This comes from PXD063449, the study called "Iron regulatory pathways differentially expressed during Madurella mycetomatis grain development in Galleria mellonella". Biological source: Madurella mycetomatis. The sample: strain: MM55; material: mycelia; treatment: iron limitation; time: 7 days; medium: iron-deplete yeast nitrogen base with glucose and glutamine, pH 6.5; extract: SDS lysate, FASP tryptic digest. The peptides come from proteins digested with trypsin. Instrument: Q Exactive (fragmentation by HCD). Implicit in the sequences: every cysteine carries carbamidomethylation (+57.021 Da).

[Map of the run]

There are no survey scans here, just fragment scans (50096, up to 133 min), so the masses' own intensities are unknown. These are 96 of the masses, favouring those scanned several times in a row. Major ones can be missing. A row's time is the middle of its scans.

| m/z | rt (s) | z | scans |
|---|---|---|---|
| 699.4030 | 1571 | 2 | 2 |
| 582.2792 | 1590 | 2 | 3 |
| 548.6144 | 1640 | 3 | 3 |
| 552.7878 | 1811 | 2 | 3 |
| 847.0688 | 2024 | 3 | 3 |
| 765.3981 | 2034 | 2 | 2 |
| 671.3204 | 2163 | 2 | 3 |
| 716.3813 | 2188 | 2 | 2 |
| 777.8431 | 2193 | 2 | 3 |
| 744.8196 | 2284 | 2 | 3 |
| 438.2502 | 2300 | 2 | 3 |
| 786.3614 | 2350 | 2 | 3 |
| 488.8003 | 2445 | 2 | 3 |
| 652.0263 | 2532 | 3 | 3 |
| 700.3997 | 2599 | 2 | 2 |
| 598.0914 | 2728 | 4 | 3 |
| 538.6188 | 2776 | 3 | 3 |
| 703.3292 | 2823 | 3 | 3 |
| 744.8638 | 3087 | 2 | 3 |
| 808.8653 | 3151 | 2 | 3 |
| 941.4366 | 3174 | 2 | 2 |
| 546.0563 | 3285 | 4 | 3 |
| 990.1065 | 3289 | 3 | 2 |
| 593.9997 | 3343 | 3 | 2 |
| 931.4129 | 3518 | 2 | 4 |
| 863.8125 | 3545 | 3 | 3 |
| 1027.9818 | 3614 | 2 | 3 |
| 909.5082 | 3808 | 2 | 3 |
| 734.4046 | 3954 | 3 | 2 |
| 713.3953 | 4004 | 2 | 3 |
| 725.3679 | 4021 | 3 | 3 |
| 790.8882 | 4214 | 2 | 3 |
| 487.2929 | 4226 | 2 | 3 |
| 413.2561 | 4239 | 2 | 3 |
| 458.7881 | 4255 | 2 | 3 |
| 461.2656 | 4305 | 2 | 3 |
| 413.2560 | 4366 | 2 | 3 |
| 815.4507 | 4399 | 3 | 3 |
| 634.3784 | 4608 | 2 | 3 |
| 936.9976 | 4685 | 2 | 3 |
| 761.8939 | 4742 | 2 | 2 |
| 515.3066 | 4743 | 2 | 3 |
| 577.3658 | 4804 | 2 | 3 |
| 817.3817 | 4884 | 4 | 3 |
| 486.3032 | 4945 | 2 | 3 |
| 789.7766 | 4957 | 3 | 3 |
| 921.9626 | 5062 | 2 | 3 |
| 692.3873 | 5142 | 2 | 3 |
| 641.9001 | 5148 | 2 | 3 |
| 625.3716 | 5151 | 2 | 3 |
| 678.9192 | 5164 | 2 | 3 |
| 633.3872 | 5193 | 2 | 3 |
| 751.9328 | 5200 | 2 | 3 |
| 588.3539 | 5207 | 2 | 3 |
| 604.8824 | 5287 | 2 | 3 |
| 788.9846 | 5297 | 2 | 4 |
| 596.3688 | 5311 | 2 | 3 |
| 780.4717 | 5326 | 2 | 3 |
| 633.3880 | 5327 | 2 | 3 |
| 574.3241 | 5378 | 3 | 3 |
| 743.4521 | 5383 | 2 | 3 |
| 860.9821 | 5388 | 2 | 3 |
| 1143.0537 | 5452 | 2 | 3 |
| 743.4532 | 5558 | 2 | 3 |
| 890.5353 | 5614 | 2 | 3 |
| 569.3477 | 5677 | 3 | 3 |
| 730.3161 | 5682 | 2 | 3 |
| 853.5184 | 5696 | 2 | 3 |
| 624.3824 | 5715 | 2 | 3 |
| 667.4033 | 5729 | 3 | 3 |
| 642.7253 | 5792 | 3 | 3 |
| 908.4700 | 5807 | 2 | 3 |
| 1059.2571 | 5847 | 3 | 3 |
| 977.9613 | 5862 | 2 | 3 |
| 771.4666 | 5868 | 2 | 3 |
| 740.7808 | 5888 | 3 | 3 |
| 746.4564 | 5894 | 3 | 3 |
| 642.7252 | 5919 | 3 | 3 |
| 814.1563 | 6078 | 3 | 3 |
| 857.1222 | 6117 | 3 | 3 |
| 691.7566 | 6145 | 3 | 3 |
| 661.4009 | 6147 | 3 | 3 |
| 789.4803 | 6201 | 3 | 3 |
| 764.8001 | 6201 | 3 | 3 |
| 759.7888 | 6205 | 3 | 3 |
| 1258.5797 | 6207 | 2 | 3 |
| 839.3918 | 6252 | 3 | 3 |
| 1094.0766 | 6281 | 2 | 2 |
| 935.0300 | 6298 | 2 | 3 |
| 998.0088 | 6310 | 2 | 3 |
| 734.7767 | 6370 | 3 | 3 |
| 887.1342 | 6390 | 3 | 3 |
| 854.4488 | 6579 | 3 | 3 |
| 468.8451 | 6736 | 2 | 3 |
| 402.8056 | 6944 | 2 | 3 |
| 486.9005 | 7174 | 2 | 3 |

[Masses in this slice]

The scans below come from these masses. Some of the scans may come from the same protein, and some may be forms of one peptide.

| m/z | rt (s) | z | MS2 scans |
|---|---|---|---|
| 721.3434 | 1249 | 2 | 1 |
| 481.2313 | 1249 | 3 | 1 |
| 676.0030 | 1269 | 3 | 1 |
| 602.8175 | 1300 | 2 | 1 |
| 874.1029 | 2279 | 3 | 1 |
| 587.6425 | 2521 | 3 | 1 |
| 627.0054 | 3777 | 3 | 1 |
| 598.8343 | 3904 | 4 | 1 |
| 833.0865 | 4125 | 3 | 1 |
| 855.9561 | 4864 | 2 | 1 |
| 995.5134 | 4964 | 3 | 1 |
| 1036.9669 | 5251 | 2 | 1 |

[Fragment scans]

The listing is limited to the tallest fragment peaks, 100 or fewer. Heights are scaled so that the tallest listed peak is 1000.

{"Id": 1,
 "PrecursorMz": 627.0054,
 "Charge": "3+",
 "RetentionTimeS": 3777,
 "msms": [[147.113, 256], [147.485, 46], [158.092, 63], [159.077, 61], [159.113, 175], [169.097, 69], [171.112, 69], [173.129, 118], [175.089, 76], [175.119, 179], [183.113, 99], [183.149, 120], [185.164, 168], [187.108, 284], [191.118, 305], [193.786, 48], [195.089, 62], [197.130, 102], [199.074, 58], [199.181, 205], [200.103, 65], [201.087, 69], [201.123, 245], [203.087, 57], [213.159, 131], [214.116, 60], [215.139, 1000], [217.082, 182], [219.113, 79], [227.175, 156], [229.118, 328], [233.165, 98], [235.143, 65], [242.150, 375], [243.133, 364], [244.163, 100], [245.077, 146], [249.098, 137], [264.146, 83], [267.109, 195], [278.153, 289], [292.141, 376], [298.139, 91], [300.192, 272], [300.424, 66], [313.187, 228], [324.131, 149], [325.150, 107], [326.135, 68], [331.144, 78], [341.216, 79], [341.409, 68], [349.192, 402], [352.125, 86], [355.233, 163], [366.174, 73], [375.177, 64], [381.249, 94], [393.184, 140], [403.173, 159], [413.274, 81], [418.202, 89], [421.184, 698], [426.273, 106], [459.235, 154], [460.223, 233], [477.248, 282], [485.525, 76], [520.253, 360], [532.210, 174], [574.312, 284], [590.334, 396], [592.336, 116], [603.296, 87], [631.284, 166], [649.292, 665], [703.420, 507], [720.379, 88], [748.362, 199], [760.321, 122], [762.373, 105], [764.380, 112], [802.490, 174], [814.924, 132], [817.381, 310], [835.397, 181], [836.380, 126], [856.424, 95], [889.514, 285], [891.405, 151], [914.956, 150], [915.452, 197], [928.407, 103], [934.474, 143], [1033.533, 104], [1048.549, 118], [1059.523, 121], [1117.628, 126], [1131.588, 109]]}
Peptide: IEPGHEVEVSVLLQAMK [firm]
From: Vesicle-associated protein 2-2 (MMYC01_201115, A0A175WDS2)
Fragment annotation:
- 147.113: y(1)
- 278.153: y(2)
- 349.192: y(3)
- 477.248: y(4)
- 590.334: y(5)
- 703.420: y(6)
- 802.490: y(7)
- 889.514: y(8)
- 1117.628: y(10)
- 243.133: b(2)
- 762.373: b(7)
- 891.405: b(8)
- 459.235: y(4)-H2O
- 460.223: y(4)-NH3
- 1059.523: b(10)-H2O
- 215.139: a(2)
- 292.141: internal PGH
- 300.192: internal SVL
- 313.187: internal LQA
- 324.131: internal GHE
- 331.144: internal QAM
- 355.233: internal LLQ
- 366.174: internal HEV
- 413.274: internal SVLL
- 421.184: internal EPGH
- 426.273: internal LLQA
- 520.253: internal PGHEV
- 649.292: internal PGHEVE

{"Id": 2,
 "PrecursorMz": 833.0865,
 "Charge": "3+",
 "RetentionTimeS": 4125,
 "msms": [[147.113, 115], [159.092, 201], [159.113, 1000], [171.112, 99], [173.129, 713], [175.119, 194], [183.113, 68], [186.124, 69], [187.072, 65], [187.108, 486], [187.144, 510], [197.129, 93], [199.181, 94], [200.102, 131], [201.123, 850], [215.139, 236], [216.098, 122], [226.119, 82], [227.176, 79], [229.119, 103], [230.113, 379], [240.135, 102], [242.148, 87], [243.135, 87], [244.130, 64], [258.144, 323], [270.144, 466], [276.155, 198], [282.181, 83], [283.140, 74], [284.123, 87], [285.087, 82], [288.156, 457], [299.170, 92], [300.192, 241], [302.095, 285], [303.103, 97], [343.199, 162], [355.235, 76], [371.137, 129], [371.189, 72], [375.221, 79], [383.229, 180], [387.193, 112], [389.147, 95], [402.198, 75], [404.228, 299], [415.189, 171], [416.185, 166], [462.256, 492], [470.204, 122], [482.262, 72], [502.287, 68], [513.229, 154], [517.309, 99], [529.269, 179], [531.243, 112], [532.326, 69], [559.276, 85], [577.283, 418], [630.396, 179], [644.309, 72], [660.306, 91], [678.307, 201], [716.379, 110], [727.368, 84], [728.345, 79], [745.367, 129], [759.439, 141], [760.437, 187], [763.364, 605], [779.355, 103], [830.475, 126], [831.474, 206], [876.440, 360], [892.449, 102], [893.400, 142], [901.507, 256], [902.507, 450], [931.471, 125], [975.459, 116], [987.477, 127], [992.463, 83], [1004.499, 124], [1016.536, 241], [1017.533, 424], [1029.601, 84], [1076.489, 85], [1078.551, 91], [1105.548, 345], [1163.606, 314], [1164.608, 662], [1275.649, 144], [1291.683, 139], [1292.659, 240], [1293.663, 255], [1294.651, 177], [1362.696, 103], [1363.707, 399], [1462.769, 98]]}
Peptide: SVTITGDKEFTNVTQIWDSVEK [firm]
From: Vesicle-associated protein 2-2 (MMYC01_201115, A0A175WDS2)
Fragment annotation:
- 147.113: y(1)
- 276.155: y(2)
- 375.221: y(3)
- 462.256: y(4)
- 577.283: y(5)
- 763.364: y(6)
- 876.440: y(7)
- 1004.499: y(8)
- 1105.548: y(9)
- 187.108: b(2)
- 288.156: b(3)
- 502.287: b(5)
- 931.471: b(9)
- 1078.551: b(10)
- 258.144: y(2)-H2O
- 559.276: y(5)-H2O
- 987.477: y(8)-NH3
- 270.144: b(3)-H2O
- 383.229: b(4)-H2O
- 159.113: a(2)
- 343.199: internal TQI
- 371.137: internal WDS-H2O
- 389.147: internal WDS
- 402.198: internal TGDK
- 159.092: imm(W)

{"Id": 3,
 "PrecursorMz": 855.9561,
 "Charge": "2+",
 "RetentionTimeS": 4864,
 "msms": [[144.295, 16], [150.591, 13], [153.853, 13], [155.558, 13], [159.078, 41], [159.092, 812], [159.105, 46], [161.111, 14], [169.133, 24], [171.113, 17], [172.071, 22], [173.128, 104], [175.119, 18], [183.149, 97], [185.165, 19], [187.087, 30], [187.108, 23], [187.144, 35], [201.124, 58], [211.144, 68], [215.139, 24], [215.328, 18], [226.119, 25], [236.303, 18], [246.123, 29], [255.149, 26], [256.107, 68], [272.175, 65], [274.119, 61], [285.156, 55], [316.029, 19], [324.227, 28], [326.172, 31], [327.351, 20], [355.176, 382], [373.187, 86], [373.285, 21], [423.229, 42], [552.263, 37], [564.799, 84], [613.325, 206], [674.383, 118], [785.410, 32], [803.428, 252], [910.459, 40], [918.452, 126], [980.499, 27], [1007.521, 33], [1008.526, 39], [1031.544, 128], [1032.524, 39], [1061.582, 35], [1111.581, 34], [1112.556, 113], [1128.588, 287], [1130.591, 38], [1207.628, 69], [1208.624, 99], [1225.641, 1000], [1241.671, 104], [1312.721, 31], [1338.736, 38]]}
Peptide: VSWLPPLDEGRLESL [firm]
From: Vesicle-associated protein 2-2 (MMYC01_201115, A0A175WDS2)
Fragment annotation:
- 674.383: y(6)
- 803.428: y(7)
- 918.452: y(8)
- 1031.544: y(9)
- 1128.588: y(10)
- 564.799: y(10)++
- 1225.641: y(11)
- 613.325: y(11)++
- 1338.736: y(12)
- 187.108: b(2)
- 373.187: b(3)
- 201.124: y(2)-H2O
- 785.410: y(7)-H2O
- 1207.628: y(11)-H2O
- 1208.624: y(11)-NH3
- 355.176: b(3)-H2O
- 183.149: internal LP-CO
- 211.144: internal LP
- 246.123: internal SW-CO
- 256.107: internal SW-H2O
- 274.119: internal SW
- 326.172: internal PLD
- 552.263: internal PPLDE
- 159.092: imm(W)

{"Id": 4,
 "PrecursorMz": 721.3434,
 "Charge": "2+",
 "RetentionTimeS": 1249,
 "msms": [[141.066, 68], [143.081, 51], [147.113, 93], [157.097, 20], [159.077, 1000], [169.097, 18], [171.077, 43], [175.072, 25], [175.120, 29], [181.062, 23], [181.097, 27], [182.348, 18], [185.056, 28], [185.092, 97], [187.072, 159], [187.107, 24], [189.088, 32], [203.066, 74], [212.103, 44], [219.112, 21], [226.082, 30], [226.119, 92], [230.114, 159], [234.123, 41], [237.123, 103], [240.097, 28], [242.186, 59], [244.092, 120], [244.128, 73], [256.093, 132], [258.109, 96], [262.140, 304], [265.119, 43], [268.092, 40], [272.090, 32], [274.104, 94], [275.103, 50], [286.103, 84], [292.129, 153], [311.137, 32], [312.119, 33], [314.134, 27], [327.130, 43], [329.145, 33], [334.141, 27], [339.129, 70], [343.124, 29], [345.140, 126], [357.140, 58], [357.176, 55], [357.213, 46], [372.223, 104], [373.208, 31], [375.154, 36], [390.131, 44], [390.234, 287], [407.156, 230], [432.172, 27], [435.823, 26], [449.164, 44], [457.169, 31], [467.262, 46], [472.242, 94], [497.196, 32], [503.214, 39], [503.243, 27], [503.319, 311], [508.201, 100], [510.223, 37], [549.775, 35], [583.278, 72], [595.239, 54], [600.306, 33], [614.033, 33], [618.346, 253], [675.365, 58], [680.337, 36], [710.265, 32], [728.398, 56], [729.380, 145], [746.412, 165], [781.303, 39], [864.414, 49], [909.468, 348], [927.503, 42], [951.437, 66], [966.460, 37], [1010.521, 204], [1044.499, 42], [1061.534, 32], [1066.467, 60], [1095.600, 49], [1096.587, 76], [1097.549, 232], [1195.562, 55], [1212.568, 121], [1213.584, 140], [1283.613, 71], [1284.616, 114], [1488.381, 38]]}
Peptide: SAADSTYQDLKDK [firm]
From: Vesicle-associated protein 2-2 (MMYC01_201115, A0A175WDS2)
Fragment annotation:
- 147.113: y(1)
- 262.140: y(2)
- 390.234: y(3)
- 503.319: y(4)
- 618.346: y(5)
- 909.468: y(7)
- 1010.521: y(8)
- 1097.549: y(9)
- 1212.568: y(10)
- 1283.613: y(11)
- 159.077: b(2)
- 230.114: b(3)
- 345.140: b(4)
- 432.172: b(5)
- 244.128: y(2)-H2O
- 372.223: y(3)-H2O
- 373.208: y(3)-NH3
- 728.398: y(6)-H2O
- 729.380: y(6)-NH3
- 141.066: b(2)-H2O
- 212.103: b(3)-H2O
- 327.130: b(4)-H2O
- 143.081: internal AA
- 171.077: internal ST-H2O
- 175.072: internal DS-CO
- 185.056: internal DS-H2O
- 187.072: internal AD
- 189.088: internal ST
- 203.066: internal DS
- 237.123: internal TY-CO
- 242.186: internal LK
- 244.092: internal QD
- 256.093: internal ADS-H2O
- 258.109: internal AAD
- 265.119: internal TY
- 274.104: internal ADS
- 292.129: internal YQ
- 357.176: internal QDL
- 357.213: internal DLK
- 407.156: internal YQD
- 472.242: internal DLKD
- 508.201: internal TYQD

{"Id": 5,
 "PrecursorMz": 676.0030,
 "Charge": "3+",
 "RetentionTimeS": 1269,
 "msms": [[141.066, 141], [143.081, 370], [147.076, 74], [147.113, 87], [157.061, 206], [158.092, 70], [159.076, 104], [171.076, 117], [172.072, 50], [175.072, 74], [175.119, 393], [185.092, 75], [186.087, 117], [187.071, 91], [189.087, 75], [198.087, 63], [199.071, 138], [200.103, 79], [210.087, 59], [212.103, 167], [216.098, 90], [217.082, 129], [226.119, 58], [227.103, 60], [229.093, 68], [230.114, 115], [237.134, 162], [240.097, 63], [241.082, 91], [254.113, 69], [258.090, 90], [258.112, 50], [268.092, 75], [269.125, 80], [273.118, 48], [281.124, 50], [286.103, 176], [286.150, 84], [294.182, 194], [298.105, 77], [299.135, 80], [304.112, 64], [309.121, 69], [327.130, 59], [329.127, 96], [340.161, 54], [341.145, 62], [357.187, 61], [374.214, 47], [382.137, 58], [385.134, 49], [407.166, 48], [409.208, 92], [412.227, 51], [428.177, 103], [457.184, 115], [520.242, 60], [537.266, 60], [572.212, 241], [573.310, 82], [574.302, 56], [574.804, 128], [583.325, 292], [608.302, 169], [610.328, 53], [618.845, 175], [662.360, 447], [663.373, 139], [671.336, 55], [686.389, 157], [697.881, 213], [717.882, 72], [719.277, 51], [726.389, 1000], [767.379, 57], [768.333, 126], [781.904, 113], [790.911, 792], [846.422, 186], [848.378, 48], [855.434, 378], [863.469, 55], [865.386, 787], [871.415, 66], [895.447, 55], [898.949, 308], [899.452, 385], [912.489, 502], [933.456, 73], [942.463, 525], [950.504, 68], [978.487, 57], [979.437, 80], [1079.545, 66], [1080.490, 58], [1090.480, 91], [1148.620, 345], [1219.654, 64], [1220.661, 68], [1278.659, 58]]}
Peptide: AASSEEGASAPRPELAQAQR [firm]
From: Vesicle-associated protein 2-2 (MMYC01_201115, A0A175WDS2)
Fragment annotation:
- 175.119: y(1)
- 374.214: y(3)
- 573.310: y(5)
- 686.389: y(6)
- 912.489: y(8)
- 583.325: y(10)++
- 618.845: y(11)++
- 662.360: y(12)++
- 697.881: y(13)++
- 726.389: y(14)++
- 790.911: y(15)++
- 855.434: y(16)++
- 898.949: y(17)++
- 942.463: y(18)++
- 143.081: b(2)
- 230.114: b(3)
- 158.092: y(1)-NH3
- 286.150: y(2)-NH3
- 357.187: y(3)-NH3
- 1148.620: y(10)-NH3
- 1219.654: y(11)-NH3
- 610.328: y(11)-NH3++
- 717.882: y(14)-NH3++
- 781.904: y(15)-H2O++
- 846.422: y(16)-H2O++
- 933.456: y(18)-H2O++
- 212.103: b(3)-H2O
- 299.135: b(4)-H2O
- 428.177: b(5)-H2O
- 141.066: internal AS-H2O
- 147.076: internal SS-CO
- 157.061: internal SS-H2O
- 159.076: internal AS
- 175.072: internal SS
- 187.071: internal EG
- 189.087: internal SE-CO
- 198.087: internal GAS-H2O
- 199.071: internal SE-H2O
- 200.103: internal AQ
- 216.098: internal GAS
- 217.082: internal SE
- 227.103: internal PE
- 286.103: internal SSE-H2O
- 304.112: internal SSE
- 412.227: internal SAPR
- 899.452: y(17)++ 13C
- 1220.661: y(11)-NH3 13C

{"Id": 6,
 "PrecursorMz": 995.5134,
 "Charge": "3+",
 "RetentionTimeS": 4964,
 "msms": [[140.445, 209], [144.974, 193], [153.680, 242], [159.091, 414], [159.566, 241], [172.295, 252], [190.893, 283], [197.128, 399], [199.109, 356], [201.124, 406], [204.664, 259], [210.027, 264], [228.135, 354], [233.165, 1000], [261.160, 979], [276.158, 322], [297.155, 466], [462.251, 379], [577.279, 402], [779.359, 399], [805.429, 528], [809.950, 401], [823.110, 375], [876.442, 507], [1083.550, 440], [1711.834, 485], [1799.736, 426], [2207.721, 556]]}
Relative to scan 2, this peptide measures about 487.28 Da heavier. The peaks in common include scan 2's y(2), y(4), y(5) and y(7).
Peptide: FLVQSVTITGDKEFTNVTQIWDSVEK [tentative]
From: Vesicle-associated protein 2-2 (MMYC01_201115, A0A175WDS2), if the peptide is right
Fragment annotation:
- 276.158: y(2)
- 462.251: y(4)
- 577.279: y(5)
- 876.442: y(7)
- 261.160: b(2)
- 233.165: a(2)
- 159.091: imm(W)

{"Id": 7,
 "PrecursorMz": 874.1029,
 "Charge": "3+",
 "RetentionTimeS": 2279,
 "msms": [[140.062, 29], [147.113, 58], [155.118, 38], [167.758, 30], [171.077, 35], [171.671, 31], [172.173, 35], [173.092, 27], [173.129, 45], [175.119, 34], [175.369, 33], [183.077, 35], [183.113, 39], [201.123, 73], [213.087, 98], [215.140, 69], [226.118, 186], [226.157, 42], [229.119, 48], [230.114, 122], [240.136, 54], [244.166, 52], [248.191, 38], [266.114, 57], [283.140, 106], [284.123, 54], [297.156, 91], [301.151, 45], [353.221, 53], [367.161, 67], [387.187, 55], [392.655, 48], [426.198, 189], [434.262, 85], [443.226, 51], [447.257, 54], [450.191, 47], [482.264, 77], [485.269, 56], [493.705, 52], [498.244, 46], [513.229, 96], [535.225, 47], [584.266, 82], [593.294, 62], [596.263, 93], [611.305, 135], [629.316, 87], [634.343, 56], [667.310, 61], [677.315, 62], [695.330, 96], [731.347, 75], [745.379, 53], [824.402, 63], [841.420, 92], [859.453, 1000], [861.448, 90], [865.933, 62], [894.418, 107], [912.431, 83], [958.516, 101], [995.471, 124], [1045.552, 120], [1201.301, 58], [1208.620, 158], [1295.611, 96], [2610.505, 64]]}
Peptide: ELKEEPDATQATVYSVPQAESTVK [good]
From: Vesicle-associated protein 2-2 (MMYC01_201115, A0A175WDS2)
Fragment annotation:
- 147.113: y(1)
- 434.262: y(4)
- 634.343: y(6)
- 859.453: y(8)
- 958.516: y(9)
- 1045.552: y(10)
- 1208.620: y(11)
- 629.316: b(5)
- 912.431: b(8)
- 745.379: y(7)-NH3
- 353.221: b(3)-H2O
- 482.264: b(4)-H2O
- 611.305: b(5)-H2O
- 894.418: b(8)-H2O
- 995.471: b(9)-H2O
- 1295.611: b(12)-H2O
- 215.140: a(2)
- 173.092: internal AT
- 173.129: internal TV-CO
- 183.113: internal TV-H2O
- 201.123: internal TV
- 213.087: internal PD
- 226.118: internal PQ
- 230.114: internal TQ
- 283.140: internal ATQ-H2O
- 284.123: internal PDA
- 297.156: internal PQA
- 301.151: internal ATQ
- 387.187: internal KEE
- 426.198: internal PQAE
- 513.229: internal PDATQ
- 584.266: internal PDATQA

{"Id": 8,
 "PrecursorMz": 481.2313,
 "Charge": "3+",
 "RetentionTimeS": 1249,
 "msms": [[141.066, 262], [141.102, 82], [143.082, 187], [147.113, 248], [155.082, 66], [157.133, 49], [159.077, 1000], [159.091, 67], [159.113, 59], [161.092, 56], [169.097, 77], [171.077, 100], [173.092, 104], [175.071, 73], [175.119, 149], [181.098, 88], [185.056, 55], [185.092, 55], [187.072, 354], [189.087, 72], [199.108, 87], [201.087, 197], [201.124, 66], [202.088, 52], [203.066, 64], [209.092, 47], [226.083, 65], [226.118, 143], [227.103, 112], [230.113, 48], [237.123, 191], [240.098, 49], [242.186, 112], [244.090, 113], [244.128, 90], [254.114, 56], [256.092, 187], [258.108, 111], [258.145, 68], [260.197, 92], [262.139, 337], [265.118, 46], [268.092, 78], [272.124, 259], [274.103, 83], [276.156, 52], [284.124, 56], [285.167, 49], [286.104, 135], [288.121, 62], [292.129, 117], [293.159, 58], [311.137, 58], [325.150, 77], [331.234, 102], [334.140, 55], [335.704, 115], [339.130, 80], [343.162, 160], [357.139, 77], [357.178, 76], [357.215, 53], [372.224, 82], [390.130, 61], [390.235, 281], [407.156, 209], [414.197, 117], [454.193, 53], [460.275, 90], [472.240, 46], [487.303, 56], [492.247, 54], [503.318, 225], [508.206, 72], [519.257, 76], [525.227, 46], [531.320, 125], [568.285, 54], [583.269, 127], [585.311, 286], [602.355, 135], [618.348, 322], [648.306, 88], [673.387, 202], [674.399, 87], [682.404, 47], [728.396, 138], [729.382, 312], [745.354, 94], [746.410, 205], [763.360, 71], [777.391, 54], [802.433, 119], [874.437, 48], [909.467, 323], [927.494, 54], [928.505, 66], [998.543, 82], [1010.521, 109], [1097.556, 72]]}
The same neutral mass as scan 4, in a different charge state and at about the same time. Shared peaks include scan 4's y(1), y(2), y(3), y(4), y(5), y(7), y(8) and y(9).
Peptide: SAADSTYQDLKDK [firm]
From: Vesicle-associated protein 2-2 (MMYC01_201115, A0A175WDS2)
Fragment annotation:
- 147.113: y(1)
- 262.139: y(2)
- 390.235: y(3)
- 503.318: y(4)
- 618.348: y(5)
- 746.410: y(6)
- 909.467: y(7)
- 1010.521: y(8)
- 1097.556: y(9)
- 159.077: b(2)
- 230.113: b(3)
- 244.128: y(2)-H2O
- 372.224: y(3)-H2O
- 728.396: y(6)-H2O
- 729.382: y(6)-NH3
- 141.066: b(2)-H2O
- 256.092: internal ADS-H2O
- 258.108: internal AAD
- 274.103: internal ADS
- 357.178: internal QDL
- 357.215: internal DLK
- 407.156: internal YQD
- 472.240: internal DLKD
- 508.206: internal TYQD

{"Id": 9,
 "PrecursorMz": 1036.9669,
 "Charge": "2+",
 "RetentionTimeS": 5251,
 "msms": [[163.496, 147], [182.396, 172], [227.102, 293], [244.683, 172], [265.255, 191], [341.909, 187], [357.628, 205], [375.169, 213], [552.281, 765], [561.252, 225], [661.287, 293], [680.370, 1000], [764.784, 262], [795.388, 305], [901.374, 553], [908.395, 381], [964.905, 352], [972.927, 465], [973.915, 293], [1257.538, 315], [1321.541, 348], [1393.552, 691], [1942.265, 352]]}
Peptide: unidentified

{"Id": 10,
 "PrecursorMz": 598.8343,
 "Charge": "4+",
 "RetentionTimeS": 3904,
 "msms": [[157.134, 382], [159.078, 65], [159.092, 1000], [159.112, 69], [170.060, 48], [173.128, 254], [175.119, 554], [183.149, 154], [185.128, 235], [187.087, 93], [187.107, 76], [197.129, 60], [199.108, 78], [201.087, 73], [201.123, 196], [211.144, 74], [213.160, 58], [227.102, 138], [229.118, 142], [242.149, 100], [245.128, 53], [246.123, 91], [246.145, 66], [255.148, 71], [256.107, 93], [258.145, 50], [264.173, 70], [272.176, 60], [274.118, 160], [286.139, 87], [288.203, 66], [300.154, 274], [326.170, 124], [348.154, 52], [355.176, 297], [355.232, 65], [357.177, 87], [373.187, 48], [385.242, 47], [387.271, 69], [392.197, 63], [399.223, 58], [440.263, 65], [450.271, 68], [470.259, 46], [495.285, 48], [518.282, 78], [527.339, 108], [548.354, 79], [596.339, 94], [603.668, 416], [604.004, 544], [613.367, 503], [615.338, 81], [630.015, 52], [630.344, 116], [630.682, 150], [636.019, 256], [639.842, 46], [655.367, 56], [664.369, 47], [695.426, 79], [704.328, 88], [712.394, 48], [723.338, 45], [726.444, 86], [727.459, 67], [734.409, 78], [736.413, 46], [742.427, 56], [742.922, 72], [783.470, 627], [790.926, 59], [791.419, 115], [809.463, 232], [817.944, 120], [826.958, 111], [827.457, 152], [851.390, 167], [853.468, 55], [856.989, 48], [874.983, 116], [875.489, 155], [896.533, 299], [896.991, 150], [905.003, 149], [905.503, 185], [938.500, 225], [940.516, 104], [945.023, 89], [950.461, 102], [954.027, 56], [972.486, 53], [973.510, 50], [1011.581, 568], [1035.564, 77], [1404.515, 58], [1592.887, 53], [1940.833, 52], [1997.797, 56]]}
Peptide: VSWLPPLDEGRLESLATPVRR with an M+1 precursor [good]
From: Vesicle-associated protein 2-2 (MMYC01_201115, A0A175WDS2)
Fragment annotation:
- 175.119: y(1)
- 527.339: y(4)
- 264.173: y(4)++
- 450.271: y(8)++
- 742.427: y(13)++
- 495.285: y(13)+++
- 905.003: y(16)++
- 603.668: y(16)+++
- 636.019: y(17)+++
- 187.107: b(2)
- 373.187: b(3)
- 790.926: y(14)-H2O++
- 791.419: y(14)-NH3++
- 945.023: y(17)-NH3++
- 355.176: b(3)-H2O
- 159.112: a(2)
- 326.170: internal PLD
- 159.092: imm(W)
- 604.004: y(16)+++ 13C
- 742.922: y(13)++ 13C
- 905.503: y(16)++ 13C

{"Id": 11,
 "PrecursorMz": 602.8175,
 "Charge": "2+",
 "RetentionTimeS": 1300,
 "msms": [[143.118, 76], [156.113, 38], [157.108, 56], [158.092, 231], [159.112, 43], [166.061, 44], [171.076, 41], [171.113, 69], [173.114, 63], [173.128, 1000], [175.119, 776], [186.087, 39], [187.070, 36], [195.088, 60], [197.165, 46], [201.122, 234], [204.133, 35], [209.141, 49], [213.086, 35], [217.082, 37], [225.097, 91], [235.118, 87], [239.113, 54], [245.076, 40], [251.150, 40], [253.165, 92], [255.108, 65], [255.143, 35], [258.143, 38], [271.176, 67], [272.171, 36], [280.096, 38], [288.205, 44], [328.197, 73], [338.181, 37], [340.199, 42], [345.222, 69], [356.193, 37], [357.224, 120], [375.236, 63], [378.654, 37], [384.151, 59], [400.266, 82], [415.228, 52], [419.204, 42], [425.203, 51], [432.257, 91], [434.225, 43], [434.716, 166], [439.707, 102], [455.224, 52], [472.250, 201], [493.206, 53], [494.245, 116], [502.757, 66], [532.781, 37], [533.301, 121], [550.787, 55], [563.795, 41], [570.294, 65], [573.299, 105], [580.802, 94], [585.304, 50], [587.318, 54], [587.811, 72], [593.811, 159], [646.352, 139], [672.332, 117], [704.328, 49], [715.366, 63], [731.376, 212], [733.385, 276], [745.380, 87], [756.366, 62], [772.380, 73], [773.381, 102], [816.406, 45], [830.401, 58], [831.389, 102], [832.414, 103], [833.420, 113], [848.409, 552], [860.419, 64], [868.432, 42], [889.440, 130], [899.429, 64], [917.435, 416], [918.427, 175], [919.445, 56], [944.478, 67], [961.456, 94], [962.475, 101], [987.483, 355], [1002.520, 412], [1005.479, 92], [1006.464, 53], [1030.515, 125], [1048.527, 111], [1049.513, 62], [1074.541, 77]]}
Peptide: SLRDEATSGLR [firm]
From: Vesicle-associated protein 2-2 (MMYC01_201115, A0A175WDS2)
Fragment annotation:
- 175.119: y(1)
- 288.205: y(2)
- 345.222: y(3)
- 432.257: y(4)
- 533.301: y(5)
- 733.385: y(7)
- 848.409: y(8)
- 502.757: y(9)++
- 201.122: b(2)
- 357.224: b(3)
- 472.250: b(4)
- 672.332: b(6)
- 773.381: b(7)
- 860.419: b(8)
- 917.435: b(9)
- 1030.515: b(10)
- 157.108: y(1)-H2O
- 158.092: y(1)-NH3
- 271.176: y(2)-NH3
- 328.197: y(3)-NH3
- 415.228: y(4)-NH3
- 587.318: y(6)-NH3
- 715.366: y(7)-H2O
- 830.401: y(8)-H2O
- 831.389: y(8)-NH3
- 987.483: y(9)-NH3
- 494.245: y(9)-NH3++
- 550.787: y(10)-NH3++
- 340.199: b(3)-NH3
- 455.224: b(4)-NH3
- 756.366: b(7)-NH3
- 899.429: b(9)-H2O
- 173.128: a(2)
- 745.380: a(7)
- 832.414: a(8)
- 889.440: a(9)
- 1002.520: a(10)
- 593.811: parent-H2O++
- 143.118: internal GL-CO
- 171.113: internal GL
- 217.082: internal DE-CO
- 245.076: internal DE
- 258.143: internal SGL

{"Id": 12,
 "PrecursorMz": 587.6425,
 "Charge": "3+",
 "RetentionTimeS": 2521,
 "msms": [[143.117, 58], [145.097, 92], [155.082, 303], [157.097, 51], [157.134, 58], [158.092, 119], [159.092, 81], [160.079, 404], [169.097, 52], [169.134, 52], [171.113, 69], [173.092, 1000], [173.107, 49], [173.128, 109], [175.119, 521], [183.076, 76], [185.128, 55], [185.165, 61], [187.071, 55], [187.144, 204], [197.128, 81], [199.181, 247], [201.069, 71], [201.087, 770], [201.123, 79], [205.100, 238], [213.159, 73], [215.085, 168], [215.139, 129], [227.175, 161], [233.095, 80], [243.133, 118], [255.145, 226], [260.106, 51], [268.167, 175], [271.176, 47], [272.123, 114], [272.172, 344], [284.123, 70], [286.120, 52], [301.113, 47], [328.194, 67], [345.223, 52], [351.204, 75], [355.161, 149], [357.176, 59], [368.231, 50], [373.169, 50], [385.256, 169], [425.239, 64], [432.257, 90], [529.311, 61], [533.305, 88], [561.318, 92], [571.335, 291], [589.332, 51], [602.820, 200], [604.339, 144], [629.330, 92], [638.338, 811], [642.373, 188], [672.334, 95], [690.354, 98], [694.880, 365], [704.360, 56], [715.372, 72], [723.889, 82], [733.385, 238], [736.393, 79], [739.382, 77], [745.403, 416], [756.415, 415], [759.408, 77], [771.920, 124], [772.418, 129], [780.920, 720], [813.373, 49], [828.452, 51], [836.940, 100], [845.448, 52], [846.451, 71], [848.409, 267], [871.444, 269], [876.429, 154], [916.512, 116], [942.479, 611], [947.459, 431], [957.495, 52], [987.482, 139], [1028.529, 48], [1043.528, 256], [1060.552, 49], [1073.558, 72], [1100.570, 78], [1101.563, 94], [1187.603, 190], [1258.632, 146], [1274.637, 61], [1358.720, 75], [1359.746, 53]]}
Against scan 11, this peptide measures about 556.29 Da heavier. The peaks in common include scan 11's y(1), y(3), y(4), y(5), y(7) and y(8). Moved by the same mass: that scan's b(4) to 1028.529 (b(10) here).
Peptide: AEATIASLRDEATSGLR [firm]
From: Vesicle-associated protein 2-2 (MMYC01_201115, A0A175WDS2)
Fragment annotation:
- 175.119: y(1)
- 345.223: y(3)
- 432.257: y(4)
- 533.305: y(5)
- 604.339: y(6)
- 733.385: y(7)
- 848.409: y(8)
- 602.820: y(11)++
- 638.338: y(12)++
- 694.880: y(13)++
- 745.403: y(14)++
- 780.920: y(15)++
- 845.448: y(16)++
- 201.087: b(2)
- 272.123: b(3)
- 373.169: b(4)
- 1028.529: b(10)
- 158.092: y(1)-NH3
- 271.176: y(2)-NH3
- 328.194: y(3)-NH3
- 715.372: y(7)-H2O
- 987.482: y(9)-NH3
- 1100.570: y(10)-NH3
- 1187.603: y(11)-NH3
- 1258.632: y(12)-NH3
- 629.330: y(12)-H2O++
- 736.393: y(14)-H2O++
- 771.920: y(15)-H2O++
- 772.418: y(15)-NH3++
- 836.940: y(16)-NH3++
- 183.076: b(2)-H2O
- 355.161: b(4)-H2O
- 173.092: a(2)
- 143.117: internal GL-CO
- 157.134: internal IA-CO
- 171.113: internal GL
- 173.128: internal SL-CO
- 185.128: internal IA
- 187.144: internal TI-CO
- 197.128: internal TI-H2O
- 201.123: internal SL
- 215.139: internal TI

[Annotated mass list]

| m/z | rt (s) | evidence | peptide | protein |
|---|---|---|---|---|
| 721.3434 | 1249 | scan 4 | SAADSTYQDLKDK | Vesicle-associated protein 2-2 (A0A175WDS2) |
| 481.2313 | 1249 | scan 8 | SAADSTYQDLKDK | Vesicle-associated protein 2-2 (A0A175WDS2) |
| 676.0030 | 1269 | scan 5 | AASSEEGASAPRPELAQAQR | Vesicle-associated protein 2-2 (A0A175WDS2) |
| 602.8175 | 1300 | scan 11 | SLRDEATSGLR | Vesicle-associated protein 2-2 (A0A175WDS2) |
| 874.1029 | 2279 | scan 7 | ELKEEPDATQATVYSVPQAESTVK | Vesicle-associated protein 2-2 (A0A175WDS2) |
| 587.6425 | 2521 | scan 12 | AEATIASLRDEATSGLR | Vesicle-associated protein 2-2 (A0A175WDS2) |
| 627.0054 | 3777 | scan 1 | IEPGHEVEVSVLLQAMK | Vesicle-associated protein 2-2 (A0A175WDS2) |
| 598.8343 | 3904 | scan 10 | VSWLPPLDEGRLESLATPVRR with an M+1 precursor | Vesicle-associated protein 2-2 (A0A175WDS2) |
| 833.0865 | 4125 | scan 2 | SVTITGDKEFTNVTQIWDSVEK | Vesicle-associated protein 2-2 (A0A175WDS2) |
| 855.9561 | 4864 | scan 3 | VSWLPPLDEGRLESL | Vesicle-associated protein 2-2 (A0A175WDS2) |
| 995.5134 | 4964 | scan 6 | FLVQSVTITGDKEFTNVTQIWDSVEK (uncertain) | Vesicle-associated protein 2-2 (A0A175WDS2), if the peptide is right |
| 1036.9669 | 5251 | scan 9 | not assigned | - |

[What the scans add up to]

- Scans 1, 2, 3, 4, 5, 7, 8, 10, 11 and 12: 9 peptides of Vesicle-associated protein 2-2 (MMYC01_201115, A0A175WDS2). These scans cover residues 55-71, 88-109, 119-139, 178-214, 218-234 and 238-257 of its 283 residues. Scan 6 may belong here too.